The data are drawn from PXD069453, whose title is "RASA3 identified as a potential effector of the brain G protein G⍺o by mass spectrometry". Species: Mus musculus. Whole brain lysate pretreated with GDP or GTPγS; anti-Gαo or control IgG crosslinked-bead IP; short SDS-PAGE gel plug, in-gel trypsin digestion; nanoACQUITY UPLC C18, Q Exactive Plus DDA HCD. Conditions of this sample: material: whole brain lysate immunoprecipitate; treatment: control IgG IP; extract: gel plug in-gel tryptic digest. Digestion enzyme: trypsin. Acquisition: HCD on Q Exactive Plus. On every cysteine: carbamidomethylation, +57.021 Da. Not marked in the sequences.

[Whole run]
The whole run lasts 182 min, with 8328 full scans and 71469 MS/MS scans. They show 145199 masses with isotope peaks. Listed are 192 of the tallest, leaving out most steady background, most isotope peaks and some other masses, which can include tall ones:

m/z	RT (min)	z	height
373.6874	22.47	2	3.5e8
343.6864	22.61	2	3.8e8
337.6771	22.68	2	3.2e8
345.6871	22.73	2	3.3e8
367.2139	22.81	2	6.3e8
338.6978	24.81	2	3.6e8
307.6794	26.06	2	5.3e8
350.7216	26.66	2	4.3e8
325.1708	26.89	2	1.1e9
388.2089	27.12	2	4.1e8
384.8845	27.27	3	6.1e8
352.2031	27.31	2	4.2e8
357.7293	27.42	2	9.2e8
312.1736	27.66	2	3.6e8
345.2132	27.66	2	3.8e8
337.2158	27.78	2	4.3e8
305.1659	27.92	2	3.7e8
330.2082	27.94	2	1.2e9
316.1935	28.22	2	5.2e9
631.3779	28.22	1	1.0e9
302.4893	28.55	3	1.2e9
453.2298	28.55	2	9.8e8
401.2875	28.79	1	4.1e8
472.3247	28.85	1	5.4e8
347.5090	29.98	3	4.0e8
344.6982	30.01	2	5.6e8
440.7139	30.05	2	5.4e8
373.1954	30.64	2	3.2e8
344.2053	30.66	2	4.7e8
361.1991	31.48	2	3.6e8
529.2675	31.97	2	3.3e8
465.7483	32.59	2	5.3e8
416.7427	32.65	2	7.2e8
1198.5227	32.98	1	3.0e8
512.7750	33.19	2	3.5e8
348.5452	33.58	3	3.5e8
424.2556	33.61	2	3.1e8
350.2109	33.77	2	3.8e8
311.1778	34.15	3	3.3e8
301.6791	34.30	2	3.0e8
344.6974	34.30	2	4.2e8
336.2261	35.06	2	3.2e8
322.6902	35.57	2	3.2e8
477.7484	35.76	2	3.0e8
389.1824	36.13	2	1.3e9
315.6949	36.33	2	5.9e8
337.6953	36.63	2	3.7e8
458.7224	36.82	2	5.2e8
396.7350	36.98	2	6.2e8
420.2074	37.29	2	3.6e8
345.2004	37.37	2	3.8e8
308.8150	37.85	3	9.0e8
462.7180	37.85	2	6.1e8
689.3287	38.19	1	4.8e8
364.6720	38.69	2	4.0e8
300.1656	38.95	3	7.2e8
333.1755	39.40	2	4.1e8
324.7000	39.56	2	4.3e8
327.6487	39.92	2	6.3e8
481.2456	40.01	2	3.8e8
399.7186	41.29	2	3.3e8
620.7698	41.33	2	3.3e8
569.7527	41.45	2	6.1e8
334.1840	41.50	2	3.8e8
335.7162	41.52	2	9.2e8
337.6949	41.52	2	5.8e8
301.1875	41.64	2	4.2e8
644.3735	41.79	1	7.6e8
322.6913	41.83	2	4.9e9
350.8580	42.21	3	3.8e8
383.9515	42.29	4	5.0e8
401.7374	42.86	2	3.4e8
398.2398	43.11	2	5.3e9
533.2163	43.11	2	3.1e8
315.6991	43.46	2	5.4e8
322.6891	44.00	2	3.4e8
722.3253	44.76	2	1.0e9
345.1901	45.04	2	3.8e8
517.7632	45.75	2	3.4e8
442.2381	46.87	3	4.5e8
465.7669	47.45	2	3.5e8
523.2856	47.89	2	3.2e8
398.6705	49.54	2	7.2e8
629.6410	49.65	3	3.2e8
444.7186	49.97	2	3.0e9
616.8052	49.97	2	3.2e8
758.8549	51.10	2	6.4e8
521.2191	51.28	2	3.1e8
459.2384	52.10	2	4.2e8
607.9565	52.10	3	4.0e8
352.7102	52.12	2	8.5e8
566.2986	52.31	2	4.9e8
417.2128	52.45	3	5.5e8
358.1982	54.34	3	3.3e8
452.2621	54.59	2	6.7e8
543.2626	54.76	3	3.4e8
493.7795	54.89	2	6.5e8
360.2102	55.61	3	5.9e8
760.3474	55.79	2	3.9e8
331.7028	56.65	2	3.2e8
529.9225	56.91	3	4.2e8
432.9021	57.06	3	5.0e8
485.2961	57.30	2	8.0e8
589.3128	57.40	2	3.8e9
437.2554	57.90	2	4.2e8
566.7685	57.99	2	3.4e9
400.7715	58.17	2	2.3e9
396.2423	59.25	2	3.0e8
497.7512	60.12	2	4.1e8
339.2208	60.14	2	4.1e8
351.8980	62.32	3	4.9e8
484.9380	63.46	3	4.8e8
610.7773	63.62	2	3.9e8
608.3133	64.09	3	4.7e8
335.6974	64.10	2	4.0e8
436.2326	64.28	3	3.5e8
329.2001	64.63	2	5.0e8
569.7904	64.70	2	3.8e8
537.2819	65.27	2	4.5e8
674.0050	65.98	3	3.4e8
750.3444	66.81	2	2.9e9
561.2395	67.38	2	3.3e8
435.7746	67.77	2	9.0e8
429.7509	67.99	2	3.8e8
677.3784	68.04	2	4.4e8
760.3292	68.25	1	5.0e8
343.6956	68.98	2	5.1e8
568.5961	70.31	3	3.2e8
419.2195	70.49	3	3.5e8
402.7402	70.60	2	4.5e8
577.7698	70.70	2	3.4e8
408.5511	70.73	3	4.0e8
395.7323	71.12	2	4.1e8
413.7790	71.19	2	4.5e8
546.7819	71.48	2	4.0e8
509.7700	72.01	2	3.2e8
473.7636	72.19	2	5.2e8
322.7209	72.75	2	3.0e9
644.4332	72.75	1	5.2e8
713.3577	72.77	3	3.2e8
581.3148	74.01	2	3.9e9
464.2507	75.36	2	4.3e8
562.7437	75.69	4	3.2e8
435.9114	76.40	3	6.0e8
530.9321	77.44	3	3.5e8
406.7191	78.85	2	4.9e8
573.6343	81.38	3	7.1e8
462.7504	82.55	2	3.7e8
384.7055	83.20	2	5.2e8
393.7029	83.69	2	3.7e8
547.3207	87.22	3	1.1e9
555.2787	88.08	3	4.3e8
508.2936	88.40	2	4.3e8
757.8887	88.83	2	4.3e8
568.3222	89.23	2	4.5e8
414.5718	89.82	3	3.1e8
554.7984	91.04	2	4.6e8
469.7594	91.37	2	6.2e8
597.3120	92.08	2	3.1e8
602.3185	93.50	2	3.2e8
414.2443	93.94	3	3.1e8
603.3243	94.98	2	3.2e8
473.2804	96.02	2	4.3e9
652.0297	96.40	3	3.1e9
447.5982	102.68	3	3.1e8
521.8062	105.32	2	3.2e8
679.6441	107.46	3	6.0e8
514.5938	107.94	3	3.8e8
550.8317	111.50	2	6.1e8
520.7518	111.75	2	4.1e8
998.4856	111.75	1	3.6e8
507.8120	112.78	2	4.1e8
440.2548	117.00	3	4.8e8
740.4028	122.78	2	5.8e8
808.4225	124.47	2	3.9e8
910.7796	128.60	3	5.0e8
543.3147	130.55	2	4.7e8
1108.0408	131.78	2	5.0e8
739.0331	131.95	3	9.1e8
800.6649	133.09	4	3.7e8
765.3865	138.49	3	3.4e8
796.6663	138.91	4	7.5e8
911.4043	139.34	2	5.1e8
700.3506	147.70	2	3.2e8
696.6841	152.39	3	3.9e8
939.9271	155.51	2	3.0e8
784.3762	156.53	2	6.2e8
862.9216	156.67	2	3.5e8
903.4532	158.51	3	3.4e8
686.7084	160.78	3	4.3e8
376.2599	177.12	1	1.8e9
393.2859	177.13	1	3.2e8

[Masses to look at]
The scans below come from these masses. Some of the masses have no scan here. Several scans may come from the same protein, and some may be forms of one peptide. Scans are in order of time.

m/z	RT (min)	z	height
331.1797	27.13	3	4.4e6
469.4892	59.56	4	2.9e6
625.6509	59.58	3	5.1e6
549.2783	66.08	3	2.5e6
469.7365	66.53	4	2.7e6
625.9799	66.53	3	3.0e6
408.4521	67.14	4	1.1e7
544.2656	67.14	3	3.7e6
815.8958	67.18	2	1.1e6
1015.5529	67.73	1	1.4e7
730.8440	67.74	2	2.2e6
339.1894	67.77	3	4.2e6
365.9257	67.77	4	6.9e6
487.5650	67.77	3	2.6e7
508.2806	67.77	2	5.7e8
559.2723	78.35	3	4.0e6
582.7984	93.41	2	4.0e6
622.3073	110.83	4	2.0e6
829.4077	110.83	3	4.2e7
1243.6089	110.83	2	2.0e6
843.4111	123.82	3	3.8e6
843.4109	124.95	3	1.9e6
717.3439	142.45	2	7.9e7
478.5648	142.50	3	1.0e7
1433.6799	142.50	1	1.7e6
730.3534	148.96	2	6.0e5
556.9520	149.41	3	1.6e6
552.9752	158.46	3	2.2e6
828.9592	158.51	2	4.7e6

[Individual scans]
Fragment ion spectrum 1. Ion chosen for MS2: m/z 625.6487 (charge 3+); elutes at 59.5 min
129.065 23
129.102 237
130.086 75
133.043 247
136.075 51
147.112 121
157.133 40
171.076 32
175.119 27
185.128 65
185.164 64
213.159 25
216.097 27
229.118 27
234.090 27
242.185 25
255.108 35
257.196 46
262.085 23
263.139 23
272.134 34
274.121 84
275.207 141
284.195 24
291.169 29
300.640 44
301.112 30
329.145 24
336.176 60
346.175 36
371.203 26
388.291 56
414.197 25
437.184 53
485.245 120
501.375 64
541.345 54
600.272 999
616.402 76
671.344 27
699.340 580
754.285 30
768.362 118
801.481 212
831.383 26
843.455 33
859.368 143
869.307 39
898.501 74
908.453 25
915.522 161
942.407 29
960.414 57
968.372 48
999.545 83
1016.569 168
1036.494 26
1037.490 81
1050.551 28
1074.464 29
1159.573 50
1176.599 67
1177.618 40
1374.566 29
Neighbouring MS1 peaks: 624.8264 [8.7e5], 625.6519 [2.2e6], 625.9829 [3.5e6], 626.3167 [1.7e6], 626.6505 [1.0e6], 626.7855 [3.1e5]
Proposed sequence: DRVNDVCTNGQDLIKK
Assignment confidence: near certain
From: Spectrin alpha chain, non-erythrocytic 1 (Sptan1, P16546)
Fragment annotation:
129.102  y1-H2O
130.086  y1-NH3
133.043  imm(C(cam))
147.112  y1
216.097  internal TN
229.118  internal DL
234.090  internal CT-CO
242.185  internal IK
255.108  b2-NH3
257.196  y2-H2O
262.085  internal CT
272.134  b2
275.207  y2
300.640  b5++
301.112  internal GQD
329.145  internal VND
371.203  b3
388.291  y3
414.197  internal GQDL
485.245  b4
501.375  y4
600.272  b5
616.402  y5
671.344  a6
699.340  b6
801.481  y7
859.368  b7
898.501  y8-NH3
915.522  y8
942.407  b8-H2O
960.414  b8
999.545  y9-NH3
1016.569  y9
1074.464  b9
1159.573  y10-NH3
1176.599  y10
1374.566  b12

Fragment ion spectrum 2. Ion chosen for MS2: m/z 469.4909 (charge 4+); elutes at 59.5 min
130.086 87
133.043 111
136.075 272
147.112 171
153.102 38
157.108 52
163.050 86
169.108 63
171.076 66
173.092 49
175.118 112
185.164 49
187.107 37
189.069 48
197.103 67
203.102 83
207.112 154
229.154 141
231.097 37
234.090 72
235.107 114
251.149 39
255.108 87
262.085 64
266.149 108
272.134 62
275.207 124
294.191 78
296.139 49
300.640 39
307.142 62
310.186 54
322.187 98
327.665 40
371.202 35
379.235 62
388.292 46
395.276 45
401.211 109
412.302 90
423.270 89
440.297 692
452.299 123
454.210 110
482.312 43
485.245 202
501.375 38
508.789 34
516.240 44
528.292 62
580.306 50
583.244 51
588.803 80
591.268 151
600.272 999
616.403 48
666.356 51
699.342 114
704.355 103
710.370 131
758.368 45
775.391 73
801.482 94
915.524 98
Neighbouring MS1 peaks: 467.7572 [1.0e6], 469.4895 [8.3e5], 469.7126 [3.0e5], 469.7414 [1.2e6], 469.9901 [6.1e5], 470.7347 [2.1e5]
The same neutral mass as scan 1, in a different charge state and at about the same time. The peaks in common include that scan's b6, y1, y2, y3, y4, y5, y7 and y8.
Proposed sequence: DRVNDVCTNGQDLIKK
Assignment confidence: near certain
From: Spectrin alpha chain, non-erythrocytic 1 (Sptan1, P16546)
Fragment annotation:
130.086  y1-NH3
133.043  imm(C(cam))
147.112  y1
255.108  b2-NH3
272.134  b2
275.207  y2
300.640  b5++
371.202  b3
388.292  y3
485.245  b4
501.375  y4
508.789  y9++
583.244  b5-NH3
588.803  y10++
600.272  b5
616.403  y5
699.342  b6
801.482  y7
915.524  y8

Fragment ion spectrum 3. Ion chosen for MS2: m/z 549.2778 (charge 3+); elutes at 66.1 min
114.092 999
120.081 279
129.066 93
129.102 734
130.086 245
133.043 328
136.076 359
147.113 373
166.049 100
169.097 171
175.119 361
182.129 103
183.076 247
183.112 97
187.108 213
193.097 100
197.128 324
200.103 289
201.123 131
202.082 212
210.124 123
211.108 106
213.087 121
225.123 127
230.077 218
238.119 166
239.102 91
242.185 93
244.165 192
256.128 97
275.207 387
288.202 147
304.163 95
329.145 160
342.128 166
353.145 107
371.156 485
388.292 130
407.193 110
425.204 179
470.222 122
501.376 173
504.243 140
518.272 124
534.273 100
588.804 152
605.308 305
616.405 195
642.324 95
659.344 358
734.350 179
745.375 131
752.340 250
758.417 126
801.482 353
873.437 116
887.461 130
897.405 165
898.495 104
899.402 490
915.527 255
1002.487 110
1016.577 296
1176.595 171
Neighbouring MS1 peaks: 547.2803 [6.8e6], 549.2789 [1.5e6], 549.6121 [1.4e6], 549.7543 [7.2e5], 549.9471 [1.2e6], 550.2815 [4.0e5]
Relative to scan 1, this peptide measures about 229.11 Da lighter. Recurring here: scan 1's y2, y3, y4, y5, y7, y8, y9 and y10. Shifted by that mass: that scan's b4 to 256.128 (b2 here), b5 to 371.156 (b3 here), b6 to 470.222 (b4 here).
Proposed sequence: [+42.0106]-VNDVCTNGQDLIKK
Assignment confidence: very likely
From: Spectrin alpha chain, non-erythrocytic 1 (Sptan1, P16546)
Fragment annotation:
114.092  a1
129.102  y1-H2O
130.086  y1-NH3
133.043  imm(C(cam))
147.113  y1
238.119  b2-H2O
239.102  b2-NH3
256.128  b2
275.207  y2
329.145  internal NDV
353.145  b3-H2O
371.156  b3
388.292  y3
470.222  b4
501.376  y4
588.804  y10++
616.405  y5
801.482  y7
898.495  y8-NH3
915.527  y8
1016.577  y9
1176.595  y10

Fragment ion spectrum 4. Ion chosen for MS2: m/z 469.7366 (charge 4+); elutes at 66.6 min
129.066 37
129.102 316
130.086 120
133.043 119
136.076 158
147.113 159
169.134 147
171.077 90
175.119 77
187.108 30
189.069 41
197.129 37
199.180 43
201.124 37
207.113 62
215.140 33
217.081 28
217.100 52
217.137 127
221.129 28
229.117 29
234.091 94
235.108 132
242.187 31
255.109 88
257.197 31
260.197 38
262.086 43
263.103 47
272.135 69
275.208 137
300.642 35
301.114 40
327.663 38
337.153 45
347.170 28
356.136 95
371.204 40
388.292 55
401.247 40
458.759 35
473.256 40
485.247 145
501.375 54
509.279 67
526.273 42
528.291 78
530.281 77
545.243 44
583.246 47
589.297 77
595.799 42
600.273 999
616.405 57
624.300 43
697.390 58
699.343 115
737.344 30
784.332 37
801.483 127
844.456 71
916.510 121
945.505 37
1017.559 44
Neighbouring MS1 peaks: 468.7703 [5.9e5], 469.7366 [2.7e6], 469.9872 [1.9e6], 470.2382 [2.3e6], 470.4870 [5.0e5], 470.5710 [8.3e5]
Compared with scan 2, this peptide measures about 0.98 Da heavier. The peaks in common include that scan's b5++, b6, y1, y2, y3, y4, y5 and y7. Moved by the same mass, divided by the ion's charge: that scan's y8 to 916.510, y9++ to 509.279, y10++ to 589.297.
Proposed sequence: DRVNDVCTN[+0.9840]GQDLIKK
Assignment confidence: near certain
From: Spectrin alpha chain, non-erythrocytic 1 (Sptan1, P16546)
Fragment annotation:
129.102  y1-H2O
130.086  y1-NH3
133.043  imm(C(cam))
147.113  y1
201.124  internal DL-CO
217.081  internal TN[+0.9840]
229.117  internal DL
234.091  internal CT-CO
242.187  internal IK
255.109  b2-NH3
257.197  y2-H2O
262.086  internal CT
272.135  b2
275.208  y2
300.642  b5++
301.114  internal N[+0.9840]GQ
371.204  b3
388.292  y3
401.247  y7++
458.759  y8++
485.247  b4
501.375  y4
509.279  y9++
583.246  b5-NH3
589.297  y10++
600.273  b5
616.405  y5
699.343  b6
801.483  y7
916.510  y8
1017.559  y9

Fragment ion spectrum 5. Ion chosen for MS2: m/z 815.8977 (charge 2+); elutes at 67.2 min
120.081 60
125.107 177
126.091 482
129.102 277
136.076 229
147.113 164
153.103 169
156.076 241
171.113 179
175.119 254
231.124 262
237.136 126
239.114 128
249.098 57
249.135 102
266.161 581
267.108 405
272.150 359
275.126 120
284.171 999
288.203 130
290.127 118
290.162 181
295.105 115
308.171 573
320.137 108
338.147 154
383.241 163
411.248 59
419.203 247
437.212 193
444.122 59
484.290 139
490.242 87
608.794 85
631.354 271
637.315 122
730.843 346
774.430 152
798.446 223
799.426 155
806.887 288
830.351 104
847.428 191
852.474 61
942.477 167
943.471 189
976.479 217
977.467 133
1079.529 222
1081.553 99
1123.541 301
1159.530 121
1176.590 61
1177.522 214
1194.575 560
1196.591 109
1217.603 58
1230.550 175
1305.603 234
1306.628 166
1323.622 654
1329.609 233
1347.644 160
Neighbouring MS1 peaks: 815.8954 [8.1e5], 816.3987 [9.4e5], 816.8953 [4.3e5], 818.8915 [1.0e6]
Proposed sequence: [+42.0106]-KHEAFETDFTVHK
Assignment confidence: very likely
Lower-ranked matches: K[+42.0106]HEAFETDFTVHK [long shot]
The peaks do not settle the modification site.
From: Spectrin alpha chain, non-erythrocytic 1 (Sptan1, P16546)
Fragment annotation for the first candidate:
120.081  imm(F)
129.102  y1-H2O
147.113  y1
171.113  b1
237.136  internal VH
239.114  internal HE-CO
249.098  internal HE-H2O
266.161  y2-H2O
267.108  internal HE
284.171  y2
290.162  b2-H2O
308.171  b2
320.137  internal HEA-H2O
338.147  internal HEA
383.241  y3
419.203  b3-H2O
437.212  b3
484.290  y4
490.242  b4-H2O
631.354  y5
637.315  b5-H2O
730.843  y12++
806.887  precursor-H2O++
847.428  y7
976.479  y8
1123.541  y9
1194.575  y10
1230.550  b10-H2O
1305.603  y11-H2O
1323.622  y11
1329.609  b11-H2O

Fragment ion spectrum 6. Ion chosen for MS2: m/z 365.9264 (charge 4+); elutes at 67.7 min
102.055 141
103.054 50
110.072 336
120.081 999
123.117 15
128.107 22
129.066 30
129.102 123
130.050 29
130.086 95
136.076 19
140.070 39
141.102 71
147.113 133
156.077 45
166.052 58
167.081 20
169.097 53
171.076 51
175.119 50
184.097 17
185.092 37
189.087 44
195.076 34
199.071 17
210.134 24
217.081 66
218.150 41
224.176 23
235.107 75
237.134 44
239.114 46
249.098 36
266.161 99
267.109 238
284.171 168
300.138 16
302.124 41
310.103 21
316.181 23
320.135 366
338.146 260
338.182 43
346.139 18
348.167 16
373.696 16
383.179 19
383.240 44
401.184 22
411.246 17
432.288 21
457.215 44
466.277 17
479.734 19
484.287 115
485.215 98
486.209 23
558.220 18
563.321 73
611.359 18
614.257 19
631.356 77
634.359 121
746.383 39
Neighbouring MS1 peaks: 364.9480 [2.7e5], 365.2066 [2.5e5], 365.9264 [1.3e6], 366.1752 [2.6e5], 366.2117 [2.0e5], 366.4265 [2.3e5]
Against scan 5, this peptide measures about 170.10 Da lighter. The peaks in common include that scan's y1, y2, y3, y4 and y5. Shifted by that mass: scan 5's b3 to 267.109 (b2 here).
Proposed sequence: HEAFETDFTVHK
Assignment confidence: near certain
From: Spectrin alpha chain, non-erythrocytic 1 (Sptan1, P16546)
Fragment annotation:
102.055  imm(E)
110.072  imm(H)
120.081  imm(F)
129.102  y1-H2O
130.086  y1-NH3
147.113  y1
189.087  internal TD-CO
199.071  internal TD-H2O
217.081  internal TD
237.134  internal VH
239.114  a2
249.098  b2-H2O
266.161  y2-H2O
267.109  b2
284.171  y2
316.181  y5++
320.135  b3-H2O
338.146  b3
338.182  internal TVH
373.696  y6++
383.240  y3
466.277  y4-H2O
479.734  y8-H2O++
484.287  y4
485.215  b4
614.257  b5
631.356  y5
746.383  y6

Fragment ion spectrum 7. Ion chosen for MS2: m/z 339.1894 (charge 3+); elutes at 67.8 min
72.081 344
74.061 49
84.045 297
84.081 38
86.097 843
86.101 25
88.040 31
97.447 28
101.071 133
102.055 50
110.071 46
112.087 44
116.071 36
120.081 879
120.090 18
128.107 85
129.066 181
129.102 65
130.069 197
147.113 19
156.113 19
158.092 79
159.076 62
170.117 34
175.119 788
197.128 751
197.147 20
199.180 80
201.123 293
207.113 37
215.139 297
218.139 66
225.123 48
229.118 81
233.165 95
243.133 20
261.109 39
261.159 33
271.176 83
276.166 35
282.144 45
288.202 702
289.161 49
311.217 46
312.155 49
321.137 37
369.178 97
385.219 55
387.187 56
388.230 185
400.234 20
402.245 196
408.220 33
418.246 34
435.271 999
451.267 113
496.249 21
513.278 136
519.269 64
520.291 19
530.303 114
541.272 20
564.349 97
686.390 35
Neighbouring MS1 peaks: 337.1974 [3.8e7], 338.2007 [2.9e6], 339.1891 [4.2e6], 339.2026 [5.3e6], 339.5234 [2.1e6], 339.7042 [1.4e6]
Proposed sequence: DLTGVQNLR
Assignment confidence: near certain
From: Spectrin alpha chain, non-erythrocytic 1 (Sptan1, P16546)
Fragment annotation:
72.081  imm(V)
74.061  imm(T)
84.045  imm(Q-NH3)
86.097  imm(L/I)
88.040  a1
101.071  imm(Q)
112.087  imm(R-NH3)
158.092  y1-NH3
159.076  internal TG
175.119  y1
197.128  internal LT-H2O
201.123  a2
215.139  internal LT
229.118  b2
271.176  y2-NH3
288.202  y2
312.155  b3-H2O
369.178  b4-H2O
385.219  y3-NH3
387.187  b4
402.245  y3
513.278  y4-NH3
530.303  y4
686.390  y6

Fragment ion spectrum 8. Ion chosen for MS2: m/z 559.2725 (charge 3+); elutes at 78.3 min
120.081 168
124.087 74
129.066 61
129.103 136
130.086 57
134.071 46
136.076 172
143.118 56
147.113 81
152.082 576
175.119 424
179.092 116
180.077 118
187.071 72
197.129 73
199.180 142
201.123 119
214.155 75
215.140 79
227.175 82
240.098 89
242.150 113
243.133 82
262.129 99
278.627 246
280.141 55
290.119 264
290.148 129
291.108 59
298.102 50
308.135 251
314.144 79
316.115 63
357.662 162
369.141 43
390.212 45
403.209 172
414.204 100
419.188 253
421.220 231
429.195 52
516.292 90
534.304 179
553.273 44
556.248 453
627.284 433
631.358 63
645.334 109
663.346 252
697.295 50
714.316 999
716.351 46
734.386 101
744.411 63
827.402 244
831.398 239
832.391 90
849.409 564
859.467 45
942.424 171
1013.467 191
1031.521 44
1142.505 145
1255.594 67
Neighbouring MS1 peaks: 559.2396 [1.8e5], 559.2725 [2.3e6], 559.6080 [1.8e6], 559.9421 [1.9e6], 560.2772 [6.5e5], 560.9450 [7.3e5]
Proposed sequence: [+42.0106]-HQLLEADISAHEDR
Assignment confidence: very likely
From: Spectrin alpha chain, non-erythrocytic 1 (Sptan1, P16546)
Fragment annotation:
152.082  a1
175.119  y1
180.077  b1
187.071  internal AD
199.180  internal LL-CO
201.123  internal IS
214.155  internal QL-CO
215.140  internal LE-CO
227.175  internal LL
242.150  internal QL
243.133  internal LE
278.627  y4++
280.141  a2
290.148  y2
291.108  b2-NH3
298.102  internal EAD-H2O
308.135  b2
314.144  y5++
316.115  internal EAD
357.662  y6++
403.209  b3-H2O
414.204  y7++
419.188  y3
421.220  b3
429.195  internal LEAD
516.292  b4-H2O
534.304  b4
553.273  precursor-H2O+++
556.248  y4
627.284  y5
645.334  b5-H2O
663.346  b5
697.295  y6-NH3
714.316  y6
734.386  b6
827.402  y7
831.398  b7-H2O
832.391  b7-NH3
849.409  b7
942.424  y8
1013.467  y9
1031.521  b9-H2O
1142.505  y10
1255.594  y11

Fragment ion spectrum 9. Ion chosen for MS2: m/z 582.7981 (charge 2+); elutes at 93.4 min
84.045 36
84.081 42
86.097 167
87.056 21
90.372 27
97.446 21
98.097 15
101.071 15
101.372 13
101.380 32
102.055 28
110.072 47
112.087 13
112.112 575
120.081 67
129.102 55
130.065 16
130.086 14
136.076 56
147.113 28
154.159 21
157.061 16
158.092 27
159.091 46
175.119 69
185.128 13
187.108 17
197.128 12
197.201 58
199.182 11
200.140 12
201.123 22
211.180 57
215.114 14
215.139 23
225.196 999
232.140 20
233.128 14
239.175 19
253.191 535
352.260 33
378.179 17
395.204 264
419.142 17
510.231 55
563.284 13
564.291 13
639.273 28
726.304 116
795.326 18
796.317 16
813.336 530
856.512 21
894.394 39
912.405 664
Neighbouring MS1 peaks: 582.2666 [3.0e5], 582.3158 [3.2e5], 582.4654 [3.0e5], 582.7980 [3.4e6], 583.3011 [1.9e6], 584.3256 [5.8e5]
Proposed sequence: [+26.0157]-LLVSSEDYGR
Assignment confidence: very likely
From: Spectrin alpha chain, non-erythrocytic 1 (Sptan1, P16546)
Fragment annotation:
84.045  imm(E-H2O)
86.097  imm(L/I)
102.055  imm(E)
112.087  imm(R-NH3)
112.112  a1
136.076  imm(Y)
158.092  y1-NH3
175.119  y1
187.108  internal VS
215.114  y2-NH3
225.196  a2
232.140  y2
253.191  b2
352.260  b3
378.179  y3-NH3
395.204  y3
419.142  internal SSED
510.231  y4
639.273  y5
726.304  y6
795.326  y7-H2O
796.317  y7-NH3
813.336  y7
894.394  y8-H2O
912.405  y8

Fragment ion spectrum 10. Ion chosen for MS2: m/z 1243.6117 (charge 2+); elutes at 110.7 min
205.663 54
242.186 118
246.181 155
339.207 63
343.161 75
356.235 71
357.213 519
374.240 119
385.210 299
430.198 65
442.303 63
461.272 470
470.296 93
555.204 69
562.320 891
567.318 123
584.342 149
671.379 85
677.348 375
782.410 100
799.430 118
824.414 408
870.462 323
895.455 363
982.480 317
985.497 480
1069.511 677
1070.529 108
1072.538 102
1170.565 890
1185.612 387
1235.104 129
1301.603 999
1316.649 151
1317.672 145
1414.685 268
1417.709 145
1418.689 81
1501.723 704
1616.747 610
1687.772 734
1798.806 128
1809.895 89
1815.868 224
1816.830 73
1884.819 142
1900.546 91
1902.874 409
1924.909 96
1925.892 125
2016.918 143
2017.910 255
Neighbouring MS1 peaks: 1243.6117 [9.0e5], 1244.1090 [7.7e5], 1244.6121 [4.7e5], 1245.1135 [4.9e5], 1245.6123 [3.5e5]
Proposed sequence: LKDLNSQADSLMTSSAFDTSQVK
Assignment confidence: near certain
From: Spectrin alpha chain, non-erythrocytic 1 (Sptan1, P16546)
Fragment annotation:
242.186  b2
246.181  y2
339.207  b3-H2O
343.161  internal DLN
357.213  b3
374.240  y3
442.303  a4
461.272  y4
470.296  b4
562.320  y5
567.318  b5-NH3
584.342  b5
671.379  b6
677.348  y6
782.410  b7-NH3
799.430  b7
824.414  y7
870.462  b8
895.455  y8
982.480  y9
985.497  b9
1069.511  y10
1072.538  b10
1170.565  y11
1185.612  b11
1235.104  precursor-NH3++
1301.603  y12
1316.649  b12
1414.685  y13
1417.709  b13
1501.723  y14
1616.747  y15
1687.772  y16
1798.806  y17-NH3
1902.874  y18
1924.909  b18
2016.918  y19
2017.910  y19 iso1

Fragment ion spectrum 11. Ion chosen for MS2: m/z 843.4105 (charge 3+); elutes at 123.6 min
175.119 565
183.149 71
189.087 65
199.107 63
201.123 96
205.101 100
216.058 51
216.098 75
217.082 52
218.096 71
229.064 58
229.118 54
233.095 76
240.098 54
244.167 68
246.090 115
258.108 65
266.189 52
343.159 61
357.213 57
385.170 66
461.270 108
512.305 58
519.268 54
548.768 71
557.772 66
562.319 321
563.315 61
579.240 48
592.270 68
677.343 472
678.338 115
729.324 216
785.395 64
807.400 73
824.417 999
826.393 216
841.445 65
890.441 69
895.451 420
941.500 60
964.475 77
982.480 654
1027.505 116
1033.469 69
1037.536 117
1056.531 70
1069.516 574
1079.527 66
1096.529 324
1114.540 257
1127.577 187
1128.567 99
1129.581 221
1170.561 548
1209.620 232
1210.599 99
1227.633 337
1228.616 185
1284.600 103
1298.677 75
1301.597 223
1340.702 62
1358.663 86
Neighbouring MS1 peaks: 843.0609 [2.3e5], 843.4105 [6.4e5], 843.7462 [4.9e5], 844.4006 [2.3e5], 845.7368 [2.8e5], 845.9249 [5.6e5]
Relative to scan 10, the neutral mass is about 42.00 Da heavier. Recurring here: that scan's y5, y6, y7, y8, y9, y10, y11 and y12. Shifted by that mass: that scan's b4 to 512.305, b7 to 841.445, b9 to 1027.505, b10 to 1114.540, b11 to 1227.633.
Proposed sequence: [+42.0106]-LKDLNSQADSLMTSSAFDTSQVK
Assignment confidence: toss-up
From: Spectrin alpha chain, non-erythrocytic 1 (Sptan1, P16546), if the peptide is right
Fragment annotation:
189.087  internal TS
201.123  internal SL
205.101  internal MT-CO
216.098  internal SQ
217.082  internal DT
229.118  internal DL
233.095  internal MT
266.189  b2-H2O
343.159  internal DLN
357.213  y3-NH3
461.270  y4
512.305  b4
548.768  b10-H2O++
557.772  b10++
562.319  y5
677.343  y6
807.400  y7-NH3
824.417  y7
841.445  b7
895.451  y8
964.475  y9-H2O
982.480  y9
1027.505  b9
1069.516  y10
1096.529  b10-H2O
1114.540  b10
1170.561  y11
1209.620  b11-H2O
1210.599  b11-NH3
1227.633  b11
1284.600  y12-NH3
1301.597  y12
1358.663  b12

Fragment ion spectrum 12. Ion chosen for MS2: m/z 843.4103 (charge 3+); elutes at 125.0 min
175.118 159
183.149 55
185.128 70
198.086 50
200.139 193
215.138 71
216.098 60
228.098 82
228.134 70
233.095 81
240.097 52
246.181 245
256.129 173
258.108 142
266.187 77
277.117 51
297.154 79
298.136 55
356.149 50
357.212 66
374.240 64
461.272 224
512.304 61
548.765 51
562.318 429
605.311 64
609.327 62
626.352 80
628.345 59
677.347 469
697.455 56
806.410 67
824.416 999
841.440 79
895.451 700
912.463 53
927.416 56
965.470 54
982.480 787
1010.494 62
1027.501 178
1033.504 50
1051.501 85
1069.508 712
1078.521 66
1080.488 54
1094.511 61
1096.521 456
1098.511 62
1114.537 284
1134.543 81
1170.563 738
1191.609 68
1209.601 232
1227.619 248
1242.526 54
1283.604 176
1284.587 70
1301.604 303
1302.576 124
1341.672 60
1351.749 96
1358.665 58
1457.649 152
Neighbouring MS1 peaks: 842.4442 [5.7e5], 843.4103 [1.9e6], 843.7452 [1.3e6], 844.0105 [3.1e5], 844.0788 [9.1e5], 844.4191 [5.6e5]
Against scan 10, the neutral mass is about 42.00 Da heavier. Recurring here: scan 10's y5, y6, y7, y8, y9, y10, y11 and y12. Moved by the same mass: scan 10's b4 to 512.304, b5 to 626.352, b7 to 841.440, b9 to 1027.501, b10 to 1114.537.
Proposed sequence: [+42.0106]-LKDLNSQADSLMTSSAFDTSQVK
Assignment confidence: likely
From: Spectrin alpha chain, non-erythrocytic 1 (Sptan1, P16546), if the peptide is right
Fragment annotation:
198.086  internal SQ-H2O
200.139  internal LN-CO
216.098  internal SQ
228.134  internal LN
233.095  internal MT
246.181  y2
266.187  b2-H2O
357.212  y3-NH3
374.240  y3
461.272  y4
512.304  b4
548.765  b10-H2O++
562.318  y5
605.311  b11-H2O++
609.327  b5-NH3
626.352  b5
677.347  y6
806.410  y7-H2O
824.416  y7
841.440  b7
895.451  y8
982.480  y9
1027.501  b9
1051.501  y10-H2O
1069.508  y10
1096.521  b10-H2O
1114.537  b10
1170.563  y11
1209.601  b11-H2O
1227.619  b11
1283.604  y12-H2O
1284.587  y12-NH3
1301.604  y12
1358.665  b12

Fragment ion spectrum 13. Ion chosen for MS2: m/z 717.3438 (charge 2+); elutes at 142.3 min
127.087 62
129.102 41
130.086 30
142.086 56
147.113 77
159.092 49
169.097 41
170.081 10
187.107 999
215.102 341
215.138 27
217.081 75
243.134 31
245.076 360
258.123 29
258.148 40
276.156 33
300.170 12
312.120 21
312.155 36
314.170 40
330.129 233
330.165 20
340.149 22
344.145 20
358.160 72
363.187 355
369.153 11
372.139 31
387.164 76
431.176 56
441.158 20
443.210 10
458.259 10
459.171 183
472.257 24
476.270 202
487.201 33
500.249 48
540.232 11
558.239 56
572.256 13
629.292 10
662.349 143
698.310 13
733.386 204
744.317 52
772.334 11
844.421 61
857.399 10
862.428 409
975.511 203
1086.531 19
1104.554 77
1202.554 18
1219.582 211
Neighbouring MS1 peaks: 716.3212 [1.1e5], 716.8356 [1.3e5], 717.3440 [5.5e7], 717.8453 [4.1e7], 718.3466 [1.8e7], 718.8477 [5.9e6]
Proposed sequence: DVDEIEAWISEK
Assignment confidence: near certain
From: Spectrin alpha chain, non-erythrocytic 1 (Sptan1, P16546)
Fragment annotation:
129.102  y1-H2O
130.086  y1-NH3
147.113  y1
159.092  imm(W)
187.107  a2
215.102  b2
215.138  internal EI-CO
217.081  internal SE
243.134  internal EI
245.076  internal DE
258.123  internal AW
258.148  y2-H2O
276.156  y2
300.170  internal WI
312.120  b3-H2O
312.155  internal ISE-H2O
314.170  internal IEA
330.129  b3
330.165  internal ISE
340.149  internal DEI-H2O
344.145  internal VDE
358.160  internal DEI
363.187  y3
369.153  internal EAW-H2O
387.164  internal EAW
431.176  a4
441.158  b4-H2O
443.210  internal EIEA
458.259  y4-H2O
459.171  b4
476.270  y4
487.201  internal DEIE
500.249  internal IEAW
572.256  b5
662.349  y5
733.386  y6
772.334  b7
844.421  y7-H2O
862.428  y7
975.511  y8
1104.554  y9
1202.554  y10-NH3
1219.582  y10

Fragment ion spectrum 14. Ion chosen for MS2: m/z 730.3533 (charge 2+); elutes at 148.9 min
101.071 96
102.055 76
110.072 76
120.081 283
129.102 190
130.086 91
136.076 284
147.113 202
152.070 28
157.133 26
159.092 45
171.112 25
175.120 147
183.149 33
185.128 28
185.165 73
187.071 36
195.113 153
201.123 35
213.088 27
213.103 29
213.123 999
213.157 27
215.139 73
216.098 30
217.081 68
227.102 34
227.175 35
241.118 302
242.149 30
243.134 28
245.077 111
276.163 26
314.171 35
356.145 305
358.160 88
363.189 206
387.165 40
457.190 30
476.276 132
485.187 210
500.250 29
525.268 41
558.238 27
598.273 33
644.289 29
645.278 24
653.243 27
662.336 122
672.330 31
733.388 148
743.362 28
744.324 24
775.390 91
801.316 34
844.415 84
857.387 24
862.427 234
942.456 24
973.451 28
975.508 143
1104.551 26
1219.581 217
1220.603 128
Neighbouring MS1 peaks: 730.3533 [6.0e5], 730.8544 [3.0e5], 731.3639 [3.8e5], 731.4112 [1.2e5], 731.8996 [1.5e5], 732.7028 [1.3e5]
Relative to scan 13, the neutral mass is about 26.02 Da heavier. The peaks in common include scan 13's y1, y3, y4, y6, y7, y8, y9 and y10. Moved by the same mass: that scan's b2 to 241.118, b3 to 356.145, b4 to 485.187, b5 to 598.273.
Proposed sequence: [+26.0157]-DVDEIEAWISEK
Assignment confidence: very likely
From: Spectrin alpha chain, non-erythrocytic 1 (Sptan1, P16546)
Fragment annotation:
102.055  imm(E)
129.102  y1-H2O
130.086  y1-NH3
147.113  y1
159.092  imm(W)
201.123  internal IS
213.123  a2
215.139  internal EI-CO
217.081  internal SE
241.118  b2
243.134  internal EI
245.077  internal DE
314.171  internal IEA
356.145  b3
358.160  internal DEI
363.189  y3
387.165  internal EAW
457.190  a4
476.276  y4
485.187  b4
500.250  internal IEAW
598.273  b5
733.388  y6
844.415  y7-H2O
862.427  y7
975.508  y8
1104.551  y9
1219.581  y10

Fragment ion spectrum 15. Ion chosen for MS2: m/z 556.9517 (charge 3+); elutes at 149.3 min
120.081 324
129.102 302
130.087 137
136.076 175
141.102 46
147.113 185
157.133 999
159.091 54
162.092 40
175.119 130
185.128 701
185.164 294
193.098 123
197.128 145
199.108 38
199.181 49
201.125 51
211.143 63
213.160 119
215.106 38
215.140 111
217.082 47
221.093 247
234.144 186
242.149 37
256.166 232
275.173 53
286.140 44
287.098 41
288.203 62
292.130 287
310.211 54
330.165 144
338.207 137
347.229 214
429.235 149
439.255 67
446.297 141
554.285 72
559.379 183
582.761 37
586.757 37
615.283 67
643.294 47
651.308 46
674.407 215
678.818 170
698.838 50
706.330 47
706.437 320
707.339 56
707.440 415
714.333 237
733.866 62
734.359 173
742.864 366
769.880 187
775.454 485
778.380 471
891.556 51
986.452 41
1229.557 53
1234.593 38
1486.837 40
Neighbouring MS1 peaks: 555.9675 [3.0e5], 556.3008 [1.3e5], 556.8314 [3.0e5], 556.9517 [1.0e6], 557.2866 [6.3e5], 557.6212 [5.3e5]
Proposed sequence: LAALADQWQFLVQK plus a calcium ion in place of two protons (+37.947 Da), site not determined
Assignment confidence: toss-up
From: Spectrin alpha chain, non-erythrocytic 1 (Sptan1, P16546), if the peptide is right
Fragment annotation:
120.081  imm(F)
129.102  y1-H2O
130.087  y1-NH3
147.113  y1
157.133  a2
159.091  imm(W)
185.128  b2
185.164  internal LV-CO
213.160  internal LV
256.166  b3
275.173  y2
615.283  y9++
698.838  y11-NH3++
707.339  y11++
733.866  y12-H2O++
734.359  y12-NH3++
742.864  y12++
769.880  y13-NH3++
778.380  y13++
1229.557  y9

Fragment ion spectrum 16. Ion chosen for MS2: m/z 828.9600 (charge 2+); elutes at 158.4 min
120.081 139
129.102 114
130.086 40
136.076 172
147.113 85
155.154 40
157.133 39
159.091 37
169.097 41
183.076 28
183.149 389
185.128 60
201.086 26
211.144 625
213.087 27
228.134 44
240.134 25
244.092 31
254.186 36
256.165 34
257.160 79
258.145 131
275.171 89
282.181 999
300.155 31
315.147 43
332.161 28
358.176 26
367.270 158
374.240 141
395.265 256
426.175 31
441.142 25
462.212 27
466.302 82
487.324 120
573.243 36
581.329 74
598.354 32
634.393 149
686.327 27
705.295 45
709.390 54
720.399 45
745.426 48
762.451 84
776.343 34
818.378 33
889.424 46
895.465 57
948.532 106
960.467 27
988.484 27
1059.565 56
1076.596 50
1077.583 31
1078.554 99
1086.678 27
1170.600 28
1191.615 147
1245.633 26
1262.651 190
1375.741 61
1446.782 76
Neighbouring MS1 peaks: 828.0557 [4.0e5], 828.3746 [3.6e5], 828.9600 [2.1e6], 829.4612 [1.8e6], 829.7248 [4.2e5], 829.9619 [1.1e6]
Proposed sequence: [+26.0157]-LAALADQWQFLVQK
Assignment confidence: very likely
From: Spectrin alpha chain, non-erythrocytic 1 (Sptan1, P16546)
Fragment annotation:
120.081  imm(F)
129.102  y1-H2O
130.086  y1-NH3
147.113  y1
157.133  internal AL-CO
159.091  imm(W)
183.149  a2
185.128  internal AL
211.144  b2
228.134  internal VQ
244.092  internal DQ
254.186  a3
256.165  internal AAL
257.160  y2-H2O
258.145  y2-NH3
275.171  y2
282.181  b3
300.155  internal LAD
315.147  internal QW
367.270  a4
374.240  y3
395.265  b4
462.212  internal WQF
466.302  b5
487.324  y4
581.329  b6
634.393  y5
709.390  b7
745.426  y6-NH3
762.451  y6
895.465  b8
948.532  y7
1059.565  y8-NH3
1076.596  y8
1170.600  b10
1191.615  y9
1245.633  y10-NH3
1262.651  y10
1375.741  y11
1446.782  y12

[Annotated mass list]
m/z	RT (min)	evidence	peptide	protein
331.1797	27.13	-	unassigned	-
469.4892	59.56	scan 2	DRVNDVCTNGQDLIKK	Sptan1
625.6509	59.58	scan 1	DRVNDVCTNGQDLIKK	Sptan1
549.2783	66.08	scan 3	[+42.0106]-VNDVCTNGQDLIKK	Sptan1
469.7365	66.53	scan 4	DRVNDVCTN[+0.9840]GQDLIKK	Sptan1
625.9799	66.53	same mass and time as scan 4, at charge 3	DRVNDVCTN[+0.9840]GQDLIKK	Sptan1
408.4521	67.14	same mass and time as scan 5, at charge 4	[+42.0106]-KHEAFETDFTVHK (site uncertain)	Sptan1
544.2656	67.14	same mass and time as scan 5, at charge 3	[+42.0106]-KHEAFETDFTVHK (site uncertain)	Sptan1
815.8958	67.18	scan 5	[+42.0106]-KHEAFETDFTVHK (site uncertain)	Sptan1
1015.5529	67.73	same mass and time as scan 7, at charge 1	DLTGVQNLR	Sptan1
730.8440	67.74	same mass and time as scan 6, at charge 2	HEAFETDFTVHK	Sptan1
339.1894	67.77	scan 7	DLTGVQNLR	Sptan1
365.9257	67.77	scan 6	HEAFETDFTVHK	Sptan1
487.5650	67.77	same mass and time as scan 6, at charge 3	HEAFETDFTVHK	Sptan1
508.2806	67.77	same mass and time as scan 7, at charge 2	DLTGVQNLR	Sptan1
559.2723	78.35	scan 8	[+42.0106]-HQLLEADISAHEDR	Sptan1
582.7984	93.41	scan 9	[+26.0157]-LLVSSEDYGR	Sptan1
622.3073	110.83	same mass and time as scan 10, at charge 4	LKDLNSQADSLMTSSAFDTSQVK	Sptan1
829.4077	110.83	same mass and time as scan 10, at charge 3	LKDLNSQADSLMTSSAFDTSQVK	Sptan1
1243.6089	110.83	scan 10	LKDLNSQADSLMTSSAFDTSQVK	Sptan1
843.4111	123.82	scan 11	[+42.0106]-LKDLNSQADSLMTSSAFDTSQVK (uncertain)	Sptan1, if the peptide is right
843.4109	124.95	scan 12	[+42.0106]-LKDLNSQADSLMTSSAFDTSQVK (uncertain)	Sptan1, if the peptide is right
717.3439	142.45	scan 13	DVDEIEAWISEK	Sptan1
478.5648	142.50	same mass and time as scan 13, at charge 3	DVDEIEAWISEK	Sptan1
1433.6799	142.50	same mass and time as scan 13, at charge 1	DVDEIEAWISEK	Sptan1
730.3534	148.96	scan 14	[+26.0157]-DVDEIEAWISEK	Sptan1
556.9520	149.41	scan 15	LAALADQWQFLVQK with a calcium ion in place of two protons (+37.947 Da) (unlocalised) (only a guess)	Sptan1, if the peptide is right
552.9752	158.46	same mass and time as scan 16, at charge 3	[+26.0157]-LAALADQWQFLVQK	Sptan1
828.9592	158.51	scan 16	[+26.0157]-LAALADQWQFLVQK	Sptan1

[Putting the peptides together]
- Scans 1, 2, 3, 4, 5, 6, 7, 8, 9, 10, 13, 14 and 16: 10 peptides of Spectrin alpha chain, non-erythrocytic 1 (Sptan1, P16546). These scans cover residues 1559-1570, 1633-1646, 1700-1736, 1785-1803 and 1911-1939 of its 2472 residues. Scans 11, 12 and 15 may belong here too.